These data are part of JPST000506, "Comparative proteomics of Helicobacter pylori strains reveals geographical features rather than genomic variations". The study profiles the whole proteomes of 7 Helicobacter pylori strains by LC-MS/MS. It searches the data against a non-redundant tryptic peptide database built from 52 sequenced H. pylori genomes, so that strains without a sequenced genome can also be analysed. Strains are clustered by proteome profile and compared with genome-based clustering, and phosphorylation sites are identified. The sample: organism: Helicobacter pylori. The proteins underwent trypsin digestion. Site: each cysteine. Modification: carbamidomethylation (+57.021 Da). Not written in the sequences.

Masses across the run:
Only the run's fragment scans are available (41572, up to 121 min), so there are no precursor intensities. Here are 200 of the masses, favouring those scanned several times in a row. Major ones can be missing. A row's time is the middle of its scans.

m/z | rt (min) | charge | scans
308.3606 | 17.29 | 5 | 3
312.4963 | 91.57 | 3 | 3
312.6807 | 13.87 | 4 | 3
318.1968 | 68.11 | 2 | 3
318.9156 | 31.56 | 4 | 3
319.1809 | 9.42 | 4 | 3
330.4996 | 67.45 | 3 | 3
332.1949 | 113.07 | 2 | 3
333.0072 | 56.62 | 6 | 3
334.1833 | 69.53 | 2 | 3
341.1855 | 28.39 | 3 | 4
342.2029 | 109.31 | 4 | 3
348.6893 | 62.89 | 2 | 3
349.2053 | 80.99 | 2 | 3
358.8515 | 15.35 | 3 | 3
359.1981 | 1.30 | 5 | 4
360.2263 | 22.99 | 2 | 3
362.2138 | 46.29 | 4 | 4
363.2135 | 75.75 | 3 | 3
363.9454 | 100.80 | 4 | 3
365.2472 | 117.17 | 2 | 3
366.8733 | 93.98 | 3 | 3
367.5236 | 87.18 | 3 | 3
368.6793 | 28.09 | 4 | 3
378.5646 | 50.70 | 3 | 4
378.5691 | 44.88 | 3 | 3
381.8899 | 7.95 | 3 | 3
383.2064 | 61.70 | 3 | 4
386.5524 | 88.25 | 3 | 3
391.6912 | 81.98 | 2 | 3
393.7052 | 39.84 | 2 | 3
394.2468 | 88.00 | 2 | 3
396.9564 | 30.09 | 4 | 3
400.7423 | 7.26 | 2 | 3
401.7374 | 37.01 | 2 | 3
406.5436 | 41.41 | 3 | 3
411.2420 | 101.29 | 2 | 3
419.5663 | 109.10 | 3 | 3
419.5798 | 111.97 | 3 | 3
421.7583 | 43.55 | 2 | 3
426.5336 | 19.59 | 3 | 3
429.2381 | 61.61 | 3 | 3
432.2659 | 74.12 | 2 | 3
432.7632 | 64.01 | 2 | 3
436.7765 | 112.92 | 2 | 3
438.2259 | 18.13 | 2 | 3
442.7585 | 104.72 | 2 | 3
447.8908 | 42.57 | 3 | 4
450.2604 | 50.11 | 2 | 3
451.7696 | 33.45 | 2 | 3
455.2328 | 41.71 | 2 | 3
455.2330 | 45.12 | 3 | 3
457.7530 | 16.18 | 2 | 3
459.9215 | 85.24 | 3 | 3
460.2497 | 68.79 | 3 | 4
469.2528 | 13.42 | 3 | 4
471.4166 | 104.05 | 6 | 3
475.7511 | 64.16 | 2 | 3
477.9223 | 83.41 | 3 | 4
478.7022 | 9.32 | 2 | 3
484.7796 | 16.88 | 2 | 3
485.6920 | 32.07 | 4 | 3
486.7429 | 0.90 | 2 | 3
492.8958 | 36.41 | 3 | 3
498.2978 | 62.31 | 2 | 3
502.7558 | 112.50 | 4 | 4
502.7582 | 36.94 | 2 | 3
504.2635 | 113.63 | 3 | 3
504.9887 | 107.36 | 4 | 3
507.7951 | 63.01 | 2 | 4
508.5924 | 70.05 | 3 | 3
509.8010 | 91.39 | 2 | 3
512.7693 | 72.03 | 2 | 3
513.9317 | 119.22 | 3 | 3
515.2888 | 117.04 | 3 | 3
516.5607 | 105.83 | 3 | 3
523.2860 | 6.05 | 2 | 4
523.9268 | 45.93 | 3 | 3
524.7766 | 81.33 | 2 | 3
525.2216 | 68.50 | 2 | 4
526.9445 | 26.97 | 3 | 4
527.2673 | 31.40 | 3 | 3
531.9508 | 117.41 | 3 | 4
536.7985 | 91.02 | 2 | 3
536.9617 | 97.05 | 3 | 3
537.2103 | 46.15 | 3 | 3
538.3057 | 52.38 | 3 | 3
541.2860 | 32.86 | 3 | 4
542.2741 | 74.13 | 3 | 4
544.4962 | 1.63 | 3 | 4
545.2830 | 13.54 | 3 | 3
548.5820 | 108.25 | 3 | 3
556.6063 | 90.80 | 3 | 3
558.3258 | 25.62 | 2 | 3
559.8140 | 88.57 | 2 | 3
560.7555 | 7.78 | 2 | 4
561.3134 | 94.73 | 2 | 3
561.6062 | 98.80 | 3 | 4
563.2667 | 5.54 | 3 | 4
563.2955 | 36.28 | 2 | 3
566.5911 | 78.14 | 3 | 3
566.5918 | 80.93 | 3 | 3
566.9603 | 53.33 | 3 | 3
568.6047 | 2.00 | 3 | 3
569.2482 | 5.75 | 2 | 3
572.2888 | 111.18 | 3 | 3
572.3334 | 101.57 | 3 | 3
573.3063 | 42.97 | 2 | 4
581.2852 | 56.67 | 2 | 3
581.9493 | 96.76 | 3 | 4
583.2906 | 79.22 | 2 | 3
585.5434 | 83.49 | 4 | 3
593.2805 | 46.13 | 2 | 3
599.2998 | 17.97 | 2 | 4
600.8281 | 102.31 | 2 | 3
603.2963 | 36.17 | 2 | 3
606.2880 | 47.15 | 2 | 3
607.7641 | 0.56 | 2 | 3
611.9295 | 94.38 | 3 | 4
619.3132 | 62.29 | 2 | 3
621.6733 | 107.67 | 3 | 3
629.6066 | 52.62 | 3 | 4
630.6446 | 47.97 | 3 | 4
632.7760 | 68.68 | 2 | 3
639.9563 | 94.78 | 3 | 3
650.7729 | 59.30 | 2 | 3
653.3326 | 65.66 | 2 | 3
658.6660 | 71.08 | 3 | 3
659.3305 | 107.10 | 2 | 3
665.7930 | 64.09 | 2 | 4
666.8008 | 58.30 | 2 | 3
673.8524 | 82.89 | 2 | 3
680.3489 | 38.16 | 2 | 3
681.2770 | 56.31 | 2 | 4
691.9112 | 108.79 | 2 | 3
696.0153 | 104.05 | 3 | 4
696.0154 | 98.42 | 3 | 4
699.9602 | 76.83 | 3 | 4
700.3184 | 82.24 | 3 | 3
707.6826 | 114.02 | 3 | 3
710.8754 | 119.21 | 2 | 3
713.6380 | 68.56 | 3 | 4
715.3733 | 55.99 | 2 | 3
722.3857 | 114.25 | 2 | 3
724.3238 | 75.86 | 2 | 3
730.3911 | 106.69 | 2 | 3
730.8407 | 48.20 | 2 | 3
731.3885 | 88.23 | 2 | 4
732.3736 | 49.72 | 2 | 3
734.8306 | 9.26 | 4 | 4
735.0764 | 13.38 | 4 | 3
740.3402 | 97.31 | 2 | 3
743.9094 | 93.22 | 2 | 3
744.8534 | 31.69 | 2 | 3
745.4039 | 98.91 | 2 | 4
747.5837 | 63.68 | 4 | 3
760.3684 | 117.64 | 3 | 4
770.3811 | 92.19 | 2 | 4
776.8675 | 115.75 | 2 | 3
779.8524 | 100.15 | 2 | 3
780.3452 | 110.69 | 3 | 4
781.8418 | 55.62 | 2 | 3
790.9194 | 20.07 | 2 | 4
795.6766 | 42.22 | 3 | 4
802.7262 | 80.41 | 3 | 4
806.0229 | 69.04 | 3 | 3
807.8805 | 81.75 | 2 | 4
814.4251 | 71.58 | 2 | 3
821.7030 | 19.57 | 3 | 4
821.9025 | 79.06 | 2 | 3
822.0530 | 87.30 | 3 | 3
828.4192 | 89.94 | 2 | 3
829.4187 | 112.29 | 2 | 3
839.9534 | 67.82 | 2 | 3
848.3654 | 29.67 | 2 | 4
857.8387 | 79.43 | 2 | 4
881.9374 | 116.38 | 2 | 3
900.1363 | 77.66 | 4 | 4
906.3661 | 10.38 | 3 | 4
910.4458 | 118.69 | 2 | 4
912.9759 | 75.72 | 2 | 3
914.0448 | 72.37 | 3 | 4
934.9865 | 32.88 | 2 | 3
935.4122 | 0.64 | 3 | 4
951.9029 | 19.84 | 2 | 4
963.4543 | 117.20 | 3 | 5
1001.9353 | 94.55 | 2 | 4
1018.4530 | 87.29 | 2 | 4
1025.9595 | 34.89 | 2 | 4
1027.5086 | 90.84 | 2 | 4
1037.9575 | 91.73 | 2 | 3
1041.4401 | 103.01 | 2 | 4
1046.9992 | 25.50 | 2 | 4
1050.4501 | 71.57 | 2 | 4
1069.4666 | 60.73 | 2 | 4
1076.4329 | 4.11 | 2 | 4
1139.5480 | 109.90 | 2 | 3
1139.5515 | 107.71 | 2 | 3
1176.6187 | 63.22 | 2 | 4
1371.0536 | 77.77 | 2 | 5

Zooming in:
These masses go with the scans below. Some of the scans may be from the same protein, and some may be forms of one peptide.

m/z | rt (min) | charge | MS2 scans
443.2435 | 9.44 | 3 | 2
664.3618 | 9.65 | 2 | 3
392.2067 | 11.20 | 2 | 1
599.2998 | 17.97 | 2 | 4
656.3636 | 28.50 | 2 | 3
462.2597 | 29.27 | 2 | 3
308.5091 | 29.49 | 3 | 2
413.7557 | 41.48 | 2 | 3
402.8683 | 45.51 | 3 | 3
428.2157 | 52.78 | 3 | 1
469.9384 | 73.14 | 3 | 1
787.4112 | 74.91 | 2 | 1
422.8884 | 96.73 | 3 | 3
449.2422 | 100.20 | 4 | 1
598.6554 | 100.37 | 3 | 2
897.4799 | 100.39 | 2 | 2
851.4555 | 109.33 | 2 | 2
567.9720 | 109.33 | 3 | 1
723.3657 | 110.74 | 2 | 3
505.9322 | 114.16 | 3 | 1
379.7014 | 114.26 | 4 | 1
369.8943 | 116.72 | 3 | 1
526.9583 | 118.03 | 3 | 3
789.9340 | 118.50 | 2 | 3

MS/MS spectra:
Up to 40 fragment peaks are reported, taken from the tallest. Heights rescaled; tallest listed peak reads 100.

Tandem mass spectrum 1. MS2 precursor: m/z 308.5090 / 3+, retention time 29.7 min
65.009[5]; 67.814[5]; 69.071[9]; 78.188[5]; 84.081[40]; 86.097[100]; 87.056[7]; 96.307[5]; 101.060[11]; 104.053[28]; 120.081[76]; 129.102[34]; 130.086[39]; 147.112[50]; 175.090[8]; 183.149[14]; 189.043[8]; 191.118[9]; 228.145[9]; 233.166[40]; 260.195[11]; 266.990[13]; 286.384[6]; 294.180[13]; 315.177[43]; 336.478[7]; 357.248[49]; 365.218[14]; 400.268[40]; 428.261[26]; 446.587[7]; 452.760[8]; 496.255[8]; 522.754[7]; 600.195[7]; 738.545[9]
Explained peaks:
* 147.112 = y1
* 294.180 = y2
* 365.218 = y3
* 496.255 = y4
* 228.145 = b2
* 315.177 = b3
* 428.261 = b4
* 129.102 = y1-H2O
* 130.086 = y1-NH3
* 400.268 = a4
* 84.081 = K-NH3 immonium
* 86.097 = L/I immonium
* 104.053 = M immonium
* 120.081 = F immonium
Putative peptide: RASIMAFK (confidence 0.99)
Protein: a variant or close relative of DEAD-box ATP-dependent RNA helicase RhpA (rhpA, O25029)

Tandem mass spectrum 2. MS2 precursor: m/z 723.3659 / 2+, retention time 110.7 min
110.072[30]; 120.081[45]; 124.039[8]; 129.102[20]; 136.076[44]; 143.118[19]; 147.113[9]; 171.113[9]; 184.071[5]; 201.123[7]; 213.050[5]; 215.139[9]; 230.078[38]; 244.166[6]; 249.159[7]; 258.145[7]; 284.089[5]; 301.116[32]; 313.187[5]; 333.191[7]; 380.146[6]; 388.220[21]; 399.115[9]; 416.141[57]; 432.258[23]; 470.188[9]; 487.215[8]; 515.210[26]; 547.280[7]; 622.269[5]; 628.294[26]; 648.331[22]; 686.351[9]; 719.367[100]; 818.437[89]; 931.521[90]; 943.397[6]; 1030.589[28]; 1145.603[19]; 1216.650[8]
Explained peaks:
* 333.191 = y3
* 432.258 = y4
* 547.280 = y5
* 648.331 = y6
* 719.367 = y7
* 818.437 = y8
* 931.521 = y9
* 1030.589 = y10
* 1216.650 = y12
* 230.078 = b2
* 301.116 = b3
* 416.141 = b4
* 515.210 = b5
* 628.294 = b6
* 213.050 = b2-NH3
* 284.089 = b3-NH3
* 399.115 = b4-NH3
* 487.215 = a5
* 143.118 = internal VA-CO
* 171.113 = internal VA
* 258.145 = internal VAS
Putative peptide: NDADVLVATDVASR (confidence 0.99)
Protein: DEAD-box ATP-dependent RNA helicase RhpA (rhpA, O25029)

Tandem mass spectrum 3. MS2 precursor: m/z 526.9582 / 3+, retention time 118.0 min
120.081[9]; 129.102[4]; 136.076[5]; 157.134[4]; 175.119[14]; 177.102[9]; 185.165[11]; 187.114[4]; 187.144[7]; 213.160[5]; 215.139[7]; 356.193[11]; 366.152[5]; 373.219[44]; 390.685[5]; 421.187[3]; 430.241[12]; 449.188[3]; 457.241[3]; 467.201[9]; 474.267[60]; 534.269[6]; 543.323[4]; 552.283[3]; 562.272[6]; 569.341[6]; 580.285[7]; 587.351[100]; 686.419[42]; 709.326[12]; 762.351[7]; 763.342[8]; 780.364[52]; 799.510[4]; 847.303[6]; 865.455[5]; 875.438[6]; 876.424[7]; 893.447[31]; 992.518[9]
Explained peaks:
* 175.119 = y1
* 373.219 = y3
* 187.114 = y3(2+)
* 474.267 = y4
* 587.351 = y5
* 686.419 = y6
* 799.510 = y7
* 366.152 = b3
* 467.201 = b4
* 580.285 = b5
* 709.326 = b6
* 780.364 = b7
* 390.685 = b7(2+)
* 893.447 = b8
* 992.518 = b9
* 356.193 = y3-NH3
* 457.241 = y4-NH3
* 569.341 = y5-H2O
* 449.188 = b4-H2O
* 562.272 = b5-H2O
* 762.351 = b7-H2O
* 763.342 = b7-NH3
* 875.438 = b8-H2O
* 876.424 = b8-NH3
* 865.455 = a8
* 185.165 = internal LV-CO
* 187.144 = internal TI-CO
* 213.160 = internal LV
* 215.139 = internal TI
Putative peptide: NNHTIEALVITPTR (confidence 0.99)
Protein: DEAD-box ATP-dependent RNA helicase RhpA (rhpA, O25029)

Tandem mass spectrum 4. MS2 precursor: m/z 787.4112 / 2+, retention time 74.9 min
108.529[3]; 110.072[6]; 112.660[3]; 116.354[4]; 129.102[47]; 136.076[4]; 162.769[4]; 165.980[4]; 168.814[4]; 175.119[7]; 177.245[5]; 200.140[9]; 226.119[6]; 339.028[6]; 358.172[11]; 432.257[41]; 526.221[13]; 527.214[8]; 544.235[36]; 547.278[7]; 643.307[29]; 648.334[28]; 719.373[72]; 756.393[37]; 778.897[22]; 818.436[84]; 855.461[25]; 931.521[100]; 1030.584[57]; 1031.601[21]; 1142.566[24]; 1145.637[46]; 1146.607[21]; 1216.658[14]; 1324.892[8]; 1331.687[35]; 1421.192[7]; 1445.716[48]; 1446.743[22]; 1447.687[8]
Against scan 2, this peptide measures about 128.09 Da heavier. Recurring here: scan 2's y4, y5, y6, y7, y8, y9, y10 and y12. Moved by the same mass: that scan's b2 to 358.172 (b3 here), b4 to 544.235 (b5 here), b5 to 643.307 (b6 here), b6 to 756.393 (b7 here).
Explained peaks:
* 175.119 = y1
* 432.257 = y4
* 547.278 = y5
* 648.334 = y6
* 719.373 = y7
* 818.436 = y8
* 931.521 = y9
* 1030.584 = y10
* 1145.637 = y11
* 1216.658 = y12
* 1331.687 = y13
* 1445.716 = y14
* 358.172 = b3
* 544.235 = b5
* 643.307 = b6
* 756.393 = b7
* 855.461 = b8
* 1142.566 = b11
* 226.119 = b2-NH3
* 526.221 = b5-H2O
* 527.214 = b5-NH3
* 778.897 = parent-NH3(2+)
Putative peptide: KNDADVLVATDVASR (confidence 0.99)
Protein: DEAD-box ATP-dependent RNA helicase RhpA (rhpA, O25029)

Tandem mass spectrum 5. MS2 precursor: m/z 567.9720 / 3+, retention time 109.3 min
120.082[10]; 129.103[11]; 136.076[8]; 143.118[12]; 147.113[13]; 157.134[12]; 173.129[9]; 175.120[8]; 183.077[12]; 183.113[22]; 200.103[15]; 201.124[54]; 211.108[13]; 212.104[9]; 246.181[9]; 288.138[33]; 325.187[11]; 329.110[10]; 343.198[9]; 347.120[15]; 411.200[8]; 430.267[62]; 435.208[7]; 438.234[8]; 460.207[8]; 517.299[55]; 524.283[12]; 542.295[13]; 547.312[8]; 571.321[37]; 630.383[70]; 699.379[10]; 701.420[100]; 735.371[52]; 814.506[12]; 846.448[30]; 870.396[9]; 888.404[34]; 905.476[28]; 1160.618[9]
Explained peaks:
* 147.113 = y1
* 246.181 = y2
* 430.267 = y4
* 517.299 = y5
* 630.383 = y6
* 701.420 = y7
* 814.506 = y8
* 1160.618 = y12
* 200.103 = b2
* 542.295 = b6
* 888.404 = b10
* 129.103 = y1-H2O
* 183.077 = b2-NH3
* 411.200 = b5-H2O
* 524.283 = b6-H2O
* 870.396 = b10-H2O
* 173.129 = internal IS-CO
* 183.113 = internal IS-H2O
* 201.124 = internal IS
* 343.198 = internal GATI
* 347.120 = internal SGSD
Putative peptide: AQGATISGSDIAISPSVK (confidence 0.99)
Protein: UDP-N-acetylmuramate--L-alanine ligase (murC, O25340)

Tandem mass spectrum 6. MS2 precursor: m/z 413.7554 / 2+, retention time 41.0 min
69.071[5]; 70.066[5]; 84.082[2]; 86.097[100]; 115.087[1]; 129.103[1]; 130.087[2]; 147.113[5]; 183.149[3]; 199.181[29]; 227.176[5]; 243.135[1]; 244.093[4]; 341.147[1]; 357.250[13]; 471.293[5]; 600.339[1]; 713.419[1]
Explained peaks:
* 147.113 = y1
* 357.250 = y3
* 471.293 = y4
* 600.339 = y5
* 713.419 = y6
* 227.176 = b2
* 129.103 = y1-H2O
* 130.087 = y1-NH3
* 199.181 = a2
* 243.135 = internal LE
* 244.093 = internal EN
* 341.147 = internal ENP
* 70.066 = P immonium
* 84.082 = K-NH3 immonium
* 86.097 = L/I immonium
Putative peptide: ILENPIK (confidence 0.99)
Protein: DEAD-box ATP-dependent RNA helicase RhpA (rhpA, O25029)

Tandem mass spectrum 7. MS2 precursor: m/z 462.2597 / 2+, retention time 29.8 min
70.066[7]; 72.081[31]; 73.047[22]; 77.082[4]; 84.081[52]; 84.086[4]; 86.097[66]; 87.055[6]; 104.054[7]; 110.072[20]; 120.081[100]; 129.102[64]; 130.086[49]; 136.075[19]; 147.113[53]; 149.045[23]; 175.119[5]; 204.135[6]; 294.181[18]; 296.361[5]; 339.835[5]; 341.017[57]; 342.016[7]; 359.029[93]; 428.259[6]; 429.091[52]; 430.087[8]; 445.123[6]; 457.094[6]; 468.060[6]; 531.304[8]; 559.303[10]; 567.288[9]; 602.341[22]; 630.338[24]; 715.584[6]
Same neutral mass as scan 1, at another charge and at about the same time. Recurring here: scan 1's b4, y1 and y2.
Explained peaks:
* 147.113 = y1
* 294.181 = y2
* 428.259 = b4
* 559.303 = b5
* 630.338 = b6
* 129.102 = y1-H2O
* 130.086 = y1-NH3
* 531.304 = a5
* 602.341 = a6
* 84.081 = K-NH3 immonium
* 86.097 = L/I immonium
* 104.054 = M immonium
* 120.081 = F immonium
Putative peptide: RASIMAFK (confidence 0.98)
Protein: a variant or close relative of DEAD-box ATP-dependent RNA helicase RhpA (rhpA, O25029)

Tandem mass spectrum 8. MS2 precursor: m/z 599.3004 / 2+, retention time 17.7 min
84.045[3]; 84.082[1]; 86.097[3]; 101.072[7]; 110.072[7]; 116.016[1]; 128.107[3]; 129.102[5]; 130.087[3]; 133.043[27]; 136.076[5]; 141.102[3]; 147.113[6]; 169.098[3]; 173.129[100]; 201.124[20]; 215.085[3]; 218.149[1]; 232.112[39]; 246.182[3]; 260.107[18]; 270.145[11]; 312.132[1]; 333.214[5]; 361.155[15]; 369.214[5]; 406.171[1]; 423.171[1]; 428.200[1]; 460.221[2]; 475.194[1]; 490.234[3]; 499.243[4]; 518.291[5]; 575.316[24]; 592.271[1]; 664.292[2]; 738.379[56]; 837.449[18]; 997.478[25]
Explained peaks:
* 147.113 = y1
* 246.182 = y2
* 333.214 = y3
* 518.291 = y5
* 575.316 = y6
* 738.379 = y7
* 837.449 = y8
* 997.478 = y9
* 499.243 = y9(2+)
* 201.124 = b2
* 361.155 = b3
* 460.221 = b4
* 129.102 = y1-H2O
* 130.087 = y1-NH3
* 490.234 = y9-H2O(2+)
* 173.129 = a2
* 232.112 = internal VC-CO
* 260.107 = internal VC
* 406.171 = internal YGGQ
* 423.171 = internal CVY
* 84.045 = Q-NH3 immonium
* 84.082 = K-NH3 immonium
* 101.072 = Q immonium
* 133.043 = C(cam) immonium
* 136.076 = Y immonium
Putative peptide: TVCVYGGQSVK (confidence 0.99)
Protein: DEAD-box ATP-dependent RNA helicase RhpA (rhpA, O25029)

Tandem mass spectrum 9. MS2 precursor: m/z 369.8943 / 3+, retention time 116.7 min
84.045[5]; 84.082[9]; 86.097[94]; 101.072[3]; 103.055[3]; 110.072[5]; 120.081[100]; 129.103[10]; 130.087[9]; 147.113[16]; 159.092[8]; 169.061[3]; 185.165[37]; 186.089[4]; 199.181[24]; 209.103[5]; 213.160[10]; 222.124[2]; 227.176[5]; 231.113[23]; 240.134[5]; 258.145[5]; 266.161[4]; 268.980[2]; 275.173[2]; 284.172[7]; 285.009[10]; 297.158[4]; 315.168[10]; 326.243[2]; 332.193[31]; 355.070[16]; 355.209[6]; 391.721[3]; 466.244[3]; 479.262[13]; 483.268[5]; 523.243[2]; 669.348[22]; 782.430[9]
Explained peaks:
* 147.113 = y1
* 284.172 = y2
* 355.209 = y3
* 483.268 = y4
* 669.348 = y5
* 782.430 = y6
* 391.721 = y6(2+)
* 227.176 = b2
* 326.243 = b3
* 129.103 = y1-H2O
* 130.087 = y1-NH3
* 266.161 = y2-H2O
* 466.244 = y4-NH3
* 199.181 = a2
* 185.165 = internal IV-CO
* 209.103 = internal AH
* 213.160 = internal IV
* 523.243 = internal WQAH
* 84.045 = Q-NH3 immonium
* 84.082 = K-NH3 immonium
* 86.097 = L/I immonium
* 101.072 = Q immonium
* 110.072 = H immonium
* 159.092 = W immonium
Putative peptide: IIVIWQAHK (confidence 0.99)
Protein: UDP-N-acetylmuramate--L-alanine ligase (murC, O25340)

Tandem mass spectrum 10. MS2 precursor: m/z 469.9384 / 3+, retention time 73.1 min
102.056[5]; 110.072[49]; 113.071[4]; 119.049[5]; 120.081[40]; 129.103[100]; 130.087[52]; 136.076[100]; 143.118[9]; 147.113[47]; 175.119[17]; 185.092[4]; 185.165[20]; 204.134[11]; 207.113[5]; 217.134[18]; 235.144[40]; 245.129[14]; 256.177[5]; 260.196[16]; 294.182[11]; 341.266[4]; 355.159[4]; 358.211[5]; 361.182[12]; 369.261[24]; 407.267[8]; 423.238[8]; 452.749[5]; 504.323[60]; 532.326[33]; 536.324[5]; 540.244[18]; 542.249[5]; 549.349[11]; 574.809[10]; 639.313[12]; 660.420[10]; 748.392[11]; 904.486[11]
Explained peaks:
* 147.113 = y1
* 260.196 = y2
* 407.267 = y3
* 204.134 = y3(2+)
* 504.323 = y4
* 748.392 = y6
* 256.177 = b2
* 369.261 = b3
* 532.326 = b4
* 660.420 = b5
* 904.486 = b7
* 452.749 = b7(2+)
* 574.809 = b9(2+)
* 129.103 = y1-H2O
* 130.087 = y1-NH3
* 120.081 = b2-NH3(2+)
* 341.266 = a3
* 217.134 = internal PF-CO
* 245.129 = internal PF
* 358.211 = internal PFL
* 102.056 = E immonium
* 136.076 = Y immonium
Putative peptide: RVIYKEDPFLK (confidence 0.99)
Protein: UDP-N-acetylmuramate--L-alanine ligase (murC, O25340)

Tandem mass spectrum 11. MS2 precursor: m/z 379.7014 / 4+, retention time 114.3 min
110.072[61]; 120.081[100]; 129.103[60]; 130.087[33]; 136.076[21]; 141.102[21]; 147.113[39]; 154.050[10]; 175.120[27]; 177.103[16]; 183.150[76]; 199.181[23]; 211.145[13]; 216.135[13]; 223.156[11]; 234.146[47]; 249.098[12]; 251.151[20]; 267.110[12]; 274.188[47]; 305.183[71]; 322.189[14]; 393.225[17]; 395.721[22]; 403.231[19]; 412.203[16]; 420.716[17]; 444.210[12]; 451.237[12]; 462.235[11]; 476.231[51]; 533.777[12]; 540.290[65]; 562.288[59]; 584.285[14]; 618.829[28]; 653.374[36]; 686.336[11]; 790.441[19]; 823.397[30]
Explained peaks:
* 147.113 = y1
* 234.146 = y2
* 305.183 = y3
* 444.210 = b4
* 686.336 = b6
* 823.397 = b7
* 412.203 = b7(2+)
* 476.231 = b8(2+)
* 129.103 = y1-H2O
* 130.087 = y1-NH3
* 216.135 = y2-H2O
* 223.156 = internal LH-CO
* 251.151 = internal LH
* 110.072 = H immonium
* 120.081 = F immonium
Putative peptide: KEADELHQFLASK (confidence 0.99)
Protein: DEAD-box ATP-dependent RNA helicase RhpA (rhpA, O25029)

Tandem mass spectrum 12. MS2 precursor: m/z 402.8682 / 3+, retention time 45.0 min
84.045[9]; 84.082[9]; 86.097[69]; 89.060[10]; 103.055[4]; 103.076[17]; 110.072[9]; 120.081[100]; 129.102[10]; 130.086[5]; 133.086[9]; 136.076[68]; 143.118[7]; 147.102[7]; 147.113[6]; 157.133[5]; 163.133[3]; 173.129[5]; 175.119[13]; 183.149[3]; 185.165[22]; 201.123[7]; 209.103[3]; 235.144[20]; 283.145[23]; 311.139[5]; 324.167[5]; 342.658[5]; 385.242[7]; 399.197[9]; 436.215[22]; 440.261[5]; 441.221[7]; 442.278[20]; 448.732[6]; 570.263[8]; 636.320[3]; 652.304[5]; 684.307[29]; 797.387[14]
Explained peaks:
* 175.119 = y1
* 441.221 = y3
* 570.263 = y4
* 684.307 = y5
* 342.658 = y5(2+)
* 797.387 = y6
* 399.197 = y6(2+)
* 448.732 = y7(2+)
* 311.139 = b2
* 283.145 = a2
* 84.045 = E-H2O immonium
* 86.097 = L/I immonium
* 110.072 = H immonium
* 120.081 = F immonium
* 136.076 = Y immonium
Putative peptide: FYVINEHER (confidence 0.99)
Protein: DEAD-box ATP-dependent RNA helicase RhpA (rhpA, O25029)

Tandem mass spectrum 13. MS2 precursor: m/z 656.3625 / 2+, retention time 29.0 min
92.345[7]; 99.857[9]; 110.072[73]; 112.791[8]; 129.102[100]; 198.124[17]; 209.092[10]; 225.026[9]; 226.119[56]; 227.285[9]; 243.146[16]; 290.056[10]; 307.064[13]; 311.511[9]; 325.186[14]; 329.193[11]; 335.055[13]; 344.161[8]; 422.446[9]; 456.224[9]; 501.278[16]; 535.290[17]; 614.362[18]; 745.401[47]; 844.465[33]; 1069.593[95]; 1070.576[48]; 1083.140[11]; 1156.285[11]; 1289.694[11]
Explained peaks:
* 329.193 = y3
* 501.278 = y5
* 614.362 = y6
* 745.401 = y7
* 844.465 = y8
* 1069.593 = y10
* 535.290 = y10(2+)
* 243.146 = b2
* 226.119 = b2-NH3
* 325.186 = internal PQV
* 456.224 = internal PQVM
Putative peptide: KNPQVMIATPGR (confidence 0.99)
Protein: DEAD-box ATP-dependent RNA helicase RhpA (rhpA, O25029)

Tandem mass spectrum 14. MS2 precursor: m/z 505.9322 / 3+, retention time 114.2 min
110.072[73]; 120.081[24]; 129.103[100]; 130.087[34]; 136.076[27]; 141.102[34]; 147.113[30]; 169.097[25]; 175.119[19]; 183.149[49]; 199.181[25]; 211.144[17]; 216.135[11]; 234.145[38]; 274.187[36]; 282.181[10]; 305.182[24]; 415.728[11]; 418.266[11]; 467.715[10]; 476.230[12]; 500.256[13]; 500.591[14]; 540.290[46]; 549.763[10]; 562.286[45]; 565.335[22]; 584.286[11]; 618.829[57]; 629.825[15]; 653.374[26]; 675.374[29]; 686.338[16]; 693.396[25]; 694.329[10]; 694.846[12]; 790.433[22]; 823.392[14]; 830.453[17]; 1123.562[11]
The same neutral mass as scan 11, in a different charge state and at about the same time. The peaks in common include scan 11's b6, b7, b8(2+), y1, y2 and y3.
Explained peaks:
* 147.113 = y1
* 234.145 = y2
* 305.182 = y3
* 418.266 = y4
* 565.335 = y5
* 693.396 = y6
* 830.453 = y7
* 415.728 = y7(2+)
* 629.825 = y11(2+)
* 686.338 = b6
* 823.392 = b7
* 476.230 = b8(2+)
* 549.763 = b9(2+)
* 129.103 = y1-H2O
* 130.087 = y1-NH3
* 216.135 = y2-H2O
* 467.715 = b8-NH3(2+)
* 500.256 = parent-NH3(3+)
* 110.072 = H immonium
* 120.081 = F immonium
* 500.591 = parent-NH3(3+) 13C
Putative peptide: KEADELHQFLASK (confidence 0.99)
Protein: DEAD-box ATP-dependent RNA helicase RhpA (rhpA, O25029)
Likely also present: APILGFEHIHEVR, 3+, precursor 506.61. Ions: b2 169.097, y1 175.119, y2 274.187, b3 282.181, y4 540.290, y5 653.374, y6 790.433, y9 1123.562

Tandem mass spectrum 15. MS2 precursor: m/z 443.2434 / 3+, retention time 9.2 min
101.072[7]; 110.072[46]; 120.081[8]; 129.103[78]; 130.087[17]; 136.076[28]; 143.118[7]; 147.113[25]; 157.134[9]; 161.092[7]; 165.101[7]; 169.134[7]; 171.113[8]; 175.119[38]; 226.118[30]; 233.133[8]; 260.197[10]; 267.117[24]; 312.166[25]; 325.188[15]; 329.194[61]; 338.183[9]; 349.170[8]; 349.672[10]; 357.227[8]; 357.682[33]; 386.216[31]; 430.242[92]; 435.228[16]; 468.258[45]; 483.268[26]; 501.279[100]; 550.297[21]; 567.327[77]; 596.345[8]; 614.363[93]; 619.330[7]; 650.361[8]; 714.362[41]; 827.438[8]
Compared with scan 13, the neutral mass is about 16.00 Da heavier. The peaks in common include that scan's y3, y5 and y6.
Explained peaks:
* 175.119 = y1
* 329.194 = y3
* 165.101 = y3(2+)
* 430.242 = y4
* 501.279 = y5
* 614.363 = y6
* 468.258 = b4
* 567.327 = b5
* 714.362 = b6
* 357.682 = b6(2+)
* 827.438 = b7
* 312.166 = y3-NH3
* 483.268 = y5-H2O
* 226.118 = b2-NH3
* 550.297 = b5-NH3
* 650.361 = b6-CH4SO
* 349.170 = b6-NH3(2+)
* 325.188 = internal PQV
* 101.072 = Q immonium
Putative peptide: KNPQVM[Oxidation]IATPGR (confidence 0.99)
Protein: DEAD-box ATP-dependent RNA helicase RhpA (rhpA, O25029)

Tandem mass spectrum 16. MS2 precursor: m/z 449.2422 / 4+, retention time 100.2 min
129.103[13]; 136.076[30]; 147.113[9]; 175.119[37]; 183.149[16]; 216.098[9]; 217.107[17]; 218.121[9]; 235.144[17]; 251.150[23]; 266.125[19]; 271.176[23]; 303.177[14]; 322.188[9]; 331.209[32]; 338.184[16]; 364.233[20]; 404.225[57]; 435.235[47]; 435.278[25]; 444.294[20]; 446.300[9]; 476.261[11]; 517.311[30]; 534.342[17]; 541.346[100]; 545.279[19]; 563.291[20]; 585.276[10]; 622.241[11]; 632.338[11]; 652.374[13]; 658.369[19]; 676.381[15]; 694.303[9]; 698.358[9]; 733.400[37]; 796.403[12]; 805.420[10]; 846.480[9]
Explained peaks:
* 175.119 = y1
* 303.177 = y2
* 404.225 = y3
* 517.311 = y4
* 632.338 = y5
* 251.150 = b2
* 364.233 = b3
* 435.278 = b4
* 733.400 = b7
* 846.480 = b8
* 322.188 = internal HIA
Putative peptide: IHIAPSNITNTDITQR (confidence 0.99)
Protein: DEAD-box ATP-dependent RNA helicase RhpA (rhpA, O25029)

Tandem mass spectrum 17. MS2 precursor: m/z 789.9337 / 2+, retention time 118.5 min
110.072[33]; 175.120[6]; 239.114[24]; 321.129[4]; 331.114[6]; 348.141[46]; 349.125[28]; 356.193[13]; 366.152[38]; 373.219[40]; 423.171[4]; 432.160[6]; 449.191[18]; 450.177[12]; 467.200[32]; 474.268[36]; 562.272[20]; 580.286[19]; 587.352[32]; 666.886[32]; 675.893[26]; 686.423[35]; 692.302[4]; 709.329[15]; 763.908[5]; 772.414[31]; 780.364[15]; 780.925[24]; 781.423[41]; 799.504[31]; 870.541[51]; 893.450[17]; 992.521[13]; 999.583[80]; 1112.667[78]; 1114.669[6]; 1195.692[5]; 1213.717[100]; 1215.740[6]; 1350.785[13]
Same neutral mass as scan 3, in a different charge state and at about the same time. The peaks in common include that scan's b8, b9, y1, y3, y4, y5, y6 and y7.
Explained peaks:
* 175.120 = y1
* 373.219 = y3
* 474.268 = y4
* 587.352 = y5
* 686.423 = y6
* 799.504 = y7
* 870.541 = y8
* 999.583 = y9
* 1112.667 = y10
* 1213.717 = y11
* 1350.785 = y12
* 675.893 = y12(2+)
* 366.152 = b3
* 467.200 = b4
* 580.286 = b5
* 709.329 = b6
* 780.364 = b7
* 893.450 = b8
* 992.521 = b9
* 356.193 = y3-NH3
* 1195.692 = y11-H2O
* 666.886 = y12-H2O(2+)
* 348.141 = b3-H2O
* 349.125 = b3-NH3
* 449.191 = b4-H2O
* 450.177 = b4-NH3
* 562.272 = b5-H2O
* 692.302 = b6-NH3
* 780.925 = parent-H2O(2+)
* 781.423 = parent-NH3(2+)
* 239.114 = internal HT
* 110.072 = H immonium
Putative peptide: NNHTIEALVITPTR (confidence 0.99)
Protein: DEAD-box ATP-dependent RNA helicase RhpA (rhpA, O25029)

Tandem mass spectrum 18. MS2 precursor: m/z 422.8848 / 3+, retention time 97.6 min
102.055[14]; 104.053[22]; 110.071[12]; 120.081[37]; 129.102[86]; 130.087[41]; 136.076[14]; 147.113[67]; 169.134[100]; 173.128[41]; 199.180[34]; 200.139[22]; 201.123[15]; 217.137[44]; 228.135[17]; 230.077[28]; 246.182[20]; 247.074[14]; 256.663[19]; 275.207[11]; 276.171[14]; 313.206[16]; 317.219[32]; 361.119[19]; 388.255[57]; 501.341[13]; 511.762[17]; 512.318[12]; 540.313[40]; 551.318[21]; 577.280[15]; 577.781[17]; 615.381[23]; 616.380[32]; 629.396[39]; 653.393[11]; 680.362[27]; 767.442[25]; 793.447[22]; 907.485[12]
Explained peaks:
* 147.113 = y1
* 275.207 = y2
* 551.318 = y4
* 680.362 = y5
* 793.447 = y6
* 907.485 = y7
* 511.762 = y8(2+)
* 577.280 = y9(2+)
* 129.102 = y1-H2O
* 130.087 = y1-NH3
* 217.137 = a2
* 361.119 = internal MDN
* 102.055 = E immonium
* 104.053 = M immonium
* 120.081 = F immonium
* 577.781 = y9(2+) 13C
Putative peptide: LMDNLEEFKK (confidence 0.99)
Protein: UDP-N-acetylmuramate--L-alanine ligase (murC, O25340)

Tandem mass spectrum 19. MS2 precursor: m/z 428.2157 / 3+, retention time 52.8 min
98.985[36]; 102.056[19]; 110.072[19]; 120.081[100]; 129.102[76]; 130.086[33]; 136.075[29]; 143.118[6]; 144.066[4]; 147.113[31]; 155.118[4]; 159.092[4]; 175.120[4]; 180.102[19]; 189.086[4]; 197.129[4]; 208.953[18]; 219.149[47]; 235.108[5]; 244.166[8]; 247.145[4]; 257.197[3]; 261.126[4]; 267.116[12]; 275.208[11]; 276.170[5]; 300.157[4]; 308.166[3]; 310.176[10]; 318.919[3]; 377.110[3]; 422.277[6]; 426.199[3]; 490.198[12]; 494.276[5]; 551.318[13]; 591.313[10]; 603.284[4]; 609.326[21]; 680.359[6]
Compared with scan 18, this peptide measures about 15.99 Da heavier. The peaks in common include scan 18's y1, y2, y4 and y5.
Explained peaks:
* 147.113 = y1
* 275.208 = y2
* 422.277 = y3
* 551.318 = y4
* 680.359 = y5
* 261.126 = b2
* 490.198 = b4
* 603.284 = b5
* 129.102 = y1-H2O
* 130.086 = y1-NH3
* 257.197 = y2-H2O
* 197.129 = b2-CH4SO
* 426.199 = b4-CH4SO
* 377.110 = internal M[Oxidation]DN
* 102.056 = E immonium
* 120.081 = F immonium
Putative peptide: LM[Oxidation]DNLEEFKK (confidence 0.99)
Protein: UDP-N-acetylmuramate--L-alanine ligase (murC, O25340)

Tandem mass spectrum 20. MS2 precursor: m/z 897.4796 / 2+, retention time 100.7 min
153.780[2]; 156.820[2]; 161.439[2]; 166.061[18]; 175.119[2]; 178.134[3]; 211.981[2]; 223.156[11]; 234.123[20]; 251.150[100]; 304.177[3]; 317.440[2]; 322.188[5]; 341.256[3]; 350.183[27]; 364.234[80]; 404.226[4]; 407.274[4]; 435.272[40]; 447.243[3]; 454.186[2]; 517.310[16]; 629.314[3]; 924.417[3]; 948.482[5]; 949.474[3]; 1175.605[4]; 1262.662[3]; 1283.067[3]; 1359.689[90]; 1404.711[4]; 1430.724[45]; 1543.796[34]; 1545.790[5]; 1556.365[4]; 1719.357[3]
Same neutral mass as scan 16, in a different charge state and at about the same time. The peaks in common include that scan's b2, b3, b4, y1, y3 and y4.
Explained peaks:
* 175.119 = y1
* 404.226 = y3
* 517.310 = y4
* 948.482 = y8
* 1175.605 = y10
* 1359.689 = y12
* 1430.724 = y13
* 251.150 = b2
* 364.234 = b3
* 435.272 = b4
* 223.156 = a2
* 407.274 = a4
* 322.188 = internal HIA
Putative peptide: IHIAPSNITNTDITQR (confidence 0.99)
Protein: DEAD-box ATP-dependent RNA helicase RhpA (rhpA, O25029)

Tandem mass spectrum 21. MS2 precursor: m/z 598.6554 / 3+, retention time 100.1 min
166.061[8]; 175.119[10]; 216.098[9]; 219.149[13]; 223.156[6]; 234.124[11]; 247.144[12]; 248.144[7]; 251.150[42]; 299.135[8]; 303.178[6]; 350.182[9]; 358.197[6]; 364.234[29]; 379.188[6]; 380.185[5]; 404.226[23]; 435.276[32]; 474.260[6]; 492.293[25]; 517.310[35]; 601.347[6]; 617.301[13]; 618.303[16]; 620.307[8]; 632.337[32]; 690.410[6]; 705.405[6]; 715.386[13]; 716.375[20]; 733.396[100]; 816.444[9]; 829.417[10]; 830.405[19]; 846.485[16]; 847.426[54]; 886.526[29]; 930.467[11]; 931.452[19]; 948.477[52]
Same neutral mass as scan 20, at another charge. Shared peaks include scan 20's b2, b3, b4, y1, y3, y4 and y8.
Explained peaks:
* 175.119 = y1
* 303.178 = y2
* 404.226 = y3
* 517.310 = y4
* 632.337 = y5
* 847.426 = y7
* 948.477 = y8
* 251.150 = b2
* 364.234 = b3
* 435.276 = b4
* 733.396 = b7
* 846.485 = b8
* 829.417 = y7-H2O
* 830.405 = y7-NH3
* 930.467 = y8-H2O
* 931.452 = y8-NH3
* 601.347 = b6-H2O
* 715.386 = b7-H2O
* 716.375 = b7-NH3
* 358.197 = b7-H2O(2+)
* 223.156 = a2
* 705.405 = a7
* 216.098 = internal TN
* 299.135 = internal PSN
Putative peptide: IHIAPSNITNTDITQR (confidence 0.99)
Protein: DEAD-box ATP-dependent RNA helicase RhpA (rhpA, O25029)

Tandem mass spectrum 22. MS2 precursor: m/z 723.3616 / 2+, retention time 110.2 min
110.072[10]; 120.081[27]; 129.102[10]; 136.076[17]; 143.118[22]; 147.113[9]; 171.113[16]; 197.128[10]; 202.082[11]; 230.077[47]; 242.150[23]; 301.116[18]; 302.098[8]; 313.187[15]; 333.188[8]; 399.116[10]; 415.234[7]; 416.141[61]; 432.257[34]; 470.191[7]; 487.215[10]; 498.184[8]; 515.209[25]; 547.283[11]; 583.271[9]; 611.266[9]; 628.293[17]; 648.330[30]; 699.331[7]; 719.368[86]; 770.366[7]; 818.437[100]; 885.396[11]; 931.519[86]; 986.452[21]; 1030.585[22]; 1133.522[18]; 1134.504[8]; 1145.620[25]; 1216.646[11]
The same precursor as scan 2. Recurring here: that scan's y4, y5, y6, y7, y8, y9, y10 and y12.
Explained peaks:
* 333.188 = y3
* 432.257 = y4
* 547.283 = y5
* 648.330 = y6
* 719.368 = y7
* 818.437 = y8
* 931.519 = y9
* 1030.585 = y10
* 1145.620 = y11
* 1216.646 = y12
* 230.077 = b2
* 301.116 = b3
* 416.141 = b4
* 515.209 = b5
* 628.293 = b6
* 415.234 = y4-NH3
* 399.116 = b4-NH3
* 498.184 = b5-NH3
* 611.266 = b6-NH3
* 202.082 = a2
* 487.215 = a5
* 143.118 = internal VA-CO
* 171.113 = internal VA
* 302.098 = internal DAD
Putative peptide: NDADVLVATDVASR (confidence 0.90)
Protein: DEAD-box ATP-dependent RNA helicase RhpA (rhpA, O25029)

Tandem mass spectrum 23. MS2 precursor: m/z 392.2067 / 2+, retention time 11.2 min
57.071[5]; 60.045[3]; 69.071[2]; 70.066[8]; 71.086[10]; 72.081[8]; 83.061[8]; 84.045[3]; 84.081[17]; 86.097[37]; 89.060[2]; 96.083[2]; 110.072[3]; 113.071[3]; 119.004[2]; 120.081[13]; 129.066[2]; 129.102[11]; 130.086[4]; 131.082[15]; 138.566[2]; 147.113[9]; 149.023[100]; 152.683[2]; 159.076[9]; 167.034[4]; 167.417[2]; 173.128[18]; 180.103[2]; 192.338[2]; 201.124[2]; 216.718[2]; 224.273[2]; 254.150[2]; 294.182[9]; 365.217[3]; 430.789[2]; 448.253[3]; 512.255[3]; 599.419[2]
Compared with scan 1, the neutral mass is about 140.11 Da lighter. Shared peaks include that scan's y1, y2 and y3.
Explained peaks:
* 147.113 = y1
* 294.182 = y2
* 365.217 = y3
* 512.255 = y4
* 159.076 = b2
* 129.102 = y1-H2O
* 130.086 = y1-NH3
* 448.253 = y4-CH4SO
* 254.150 = b3-H2O
* 131.082 = a2
* 60.045 = S immonium
* 84.081 = K-NH3 immonium
* 86.097 = L/I immonium
* 120.081 = F immonium
Putative peptide: ASIM[Oxidation]AFK (confidence 0.99)
Protein: a variant or close relative of DEAD-box ATP-dependent RNA helicase RhpA (rhpA, O25029)

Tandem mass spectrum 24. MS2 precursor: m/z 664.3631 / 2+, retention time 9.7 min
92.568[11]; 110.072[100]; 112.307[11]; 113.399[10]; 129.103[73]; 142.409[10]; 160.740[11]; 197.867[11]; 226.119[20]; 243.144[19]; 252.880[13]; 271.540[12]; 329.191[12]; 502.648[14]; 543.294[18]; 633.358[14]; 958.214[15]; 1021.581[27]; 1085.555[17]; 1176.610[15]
Relative to scan 13, this peptide measures about 16.00 Da heavier. Recurring here: scan 13's b2 and y3. Shifted by that mass, divided by the ion's charge: scan 13's y10(2+) to 543.294.
Explained peaks:
* 329.191 = y3
* 543.294 = y10(2+)
* 243.144 = b2
* 1021.581 = y10-CH4SO
* 226.119 = b2-NH3
Putative peptide: KNPQVM[Oxidation]IATPGR (confidence 0.60)
Protein: DEAD-box ATP-dependent RNA helicase RhpA (rhpA, O25029), if the peptide is right

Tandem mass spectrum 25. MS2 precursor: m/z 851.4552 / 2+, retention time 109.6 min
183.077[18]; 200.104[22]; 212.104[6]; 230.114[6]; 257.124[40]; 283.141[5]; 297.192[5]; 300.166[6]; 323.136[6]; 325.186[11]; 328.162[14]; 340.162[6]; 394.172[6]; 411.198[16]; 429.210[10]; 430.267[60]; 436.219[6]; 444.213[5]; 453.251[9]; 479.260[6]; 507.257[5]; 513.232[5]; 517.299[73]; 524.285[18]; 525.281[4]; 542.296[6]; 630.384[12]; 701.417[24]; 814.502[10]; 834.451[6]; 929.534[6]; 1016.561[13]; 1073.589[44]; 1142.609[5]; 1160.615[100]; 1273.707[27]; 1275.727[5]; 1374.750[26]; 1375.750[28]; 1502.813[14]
The same neutral mass as scan 5, in a different charge state and at about the same time. Recurring here: scan 5's b2, b6, y4, y5, y6, y7, y8 and y12.
Explained peaks:
* 430.267 = y4
* 517.299 = y5
* 630.384 = y6
* 701.417 = y7
* 814.502 = y8
* 929.534 = y9
* 1016.561 = y10
* 1073.589 = y11
* 1160.615 = y12
* 1273.707 = y13
* 1374.750 = y14
* 1502.813 = y16
* 200.104 = b2
* 257.124 = b3
* 328.162 = b4
* 429.210 = b5
* 542.296 = b6
* 1142.609 = y12-H2O
* 183.077 = b2-NH3
* 411.198 = b5-H2O
* 524.285 = b6-H2O
* 300.166 = a4
* 212.104 = internal GAT-H2O
* 230.114 = internal GAT
* 1375.750 = y14 13C
Putative peptide: AQGATISGSDIAISPSVK (confidence 0.99)
Protein: UDP-N-acetylmuramate--L-alanine ligase (murC, O25340)

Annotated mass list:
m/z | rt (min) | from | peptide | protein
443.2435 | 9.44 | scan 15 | KNPQVM[Oxidation]IATPGR | rhpA
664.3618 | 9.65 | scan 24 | KNPQVM[Oxidation]IATPGR (uncertain) | rhpA, if the peptide is right
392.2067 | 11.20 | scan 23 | ASIM[Oxidation]AFK | a variant or close relative of rhpA
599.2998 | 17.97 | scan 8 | TVCVYGGQSVK | rhpA
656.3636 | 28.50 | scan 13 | KNPQVMIATPGR | rhpA
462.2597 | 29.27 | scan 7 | RASIMAFK | a variant or close relative of rhpA
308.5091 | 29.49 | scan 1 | RASIMAFK | a variant or close relative of rhpA
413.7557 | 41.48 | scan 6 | ILENPIK | rhpA
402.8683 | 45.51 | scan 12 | FYVINEHER | rhpA
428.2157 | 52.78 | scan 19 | LM[Oxidation]DNLEEFKK | murC
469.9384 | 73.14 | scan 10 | RVIYKEDPFLK | murC
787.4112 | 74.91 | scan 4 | KNDADVLVATDVASR | rhpA
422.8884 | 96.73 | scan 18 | LMDNLEEFKK | murC
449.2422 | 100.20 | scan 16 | IHIAPSNITNTDITQR | rhpA
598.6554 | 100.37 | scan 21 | IHIAPSNITNTDITQR | rhpA
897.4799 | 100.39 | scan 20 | IHIAPSNITNTDITQR | rhpA
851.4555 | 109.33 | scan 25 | AQGATISGSDIAISPSVK | murC
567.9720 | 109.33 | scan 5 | AQGATISGSDIAISPSVK | murC
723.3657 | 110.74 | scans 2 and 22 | NDADVLVATDVASR | rhpA
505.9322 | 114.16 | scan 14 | KEADELHQFLASK | rhpA
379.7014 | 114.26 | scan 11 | KEADELHQFLASK | rhpA
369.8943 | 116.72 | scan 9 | IIVIWQAHK | murC
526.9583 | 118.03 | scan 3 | NNHTIEALVITPTR | rhpA
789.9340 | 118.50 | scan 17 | NNHTIEALVITPTR | rhpA

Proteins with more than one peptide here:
- Scans 1, 2, 3, 4, 6, 7, 8, 11, 12, 13, 14, 15, 16, 17, 20, 21, 22 and 23: 11 peptides of DEAD-box ATP-dependent RNA helicase RhpA (rhpA, O25029) or of its close relatives. Scan 24 may belong here too.
- Scans 5, 9, 10, 18, 19 and 25: 4 peptides of UDP-N-acetylmuramate--L-alanine ligase (murC, O25340). These scans cover residues 36-53, 215-225, 347-355 and 359-368 of its 449 residues.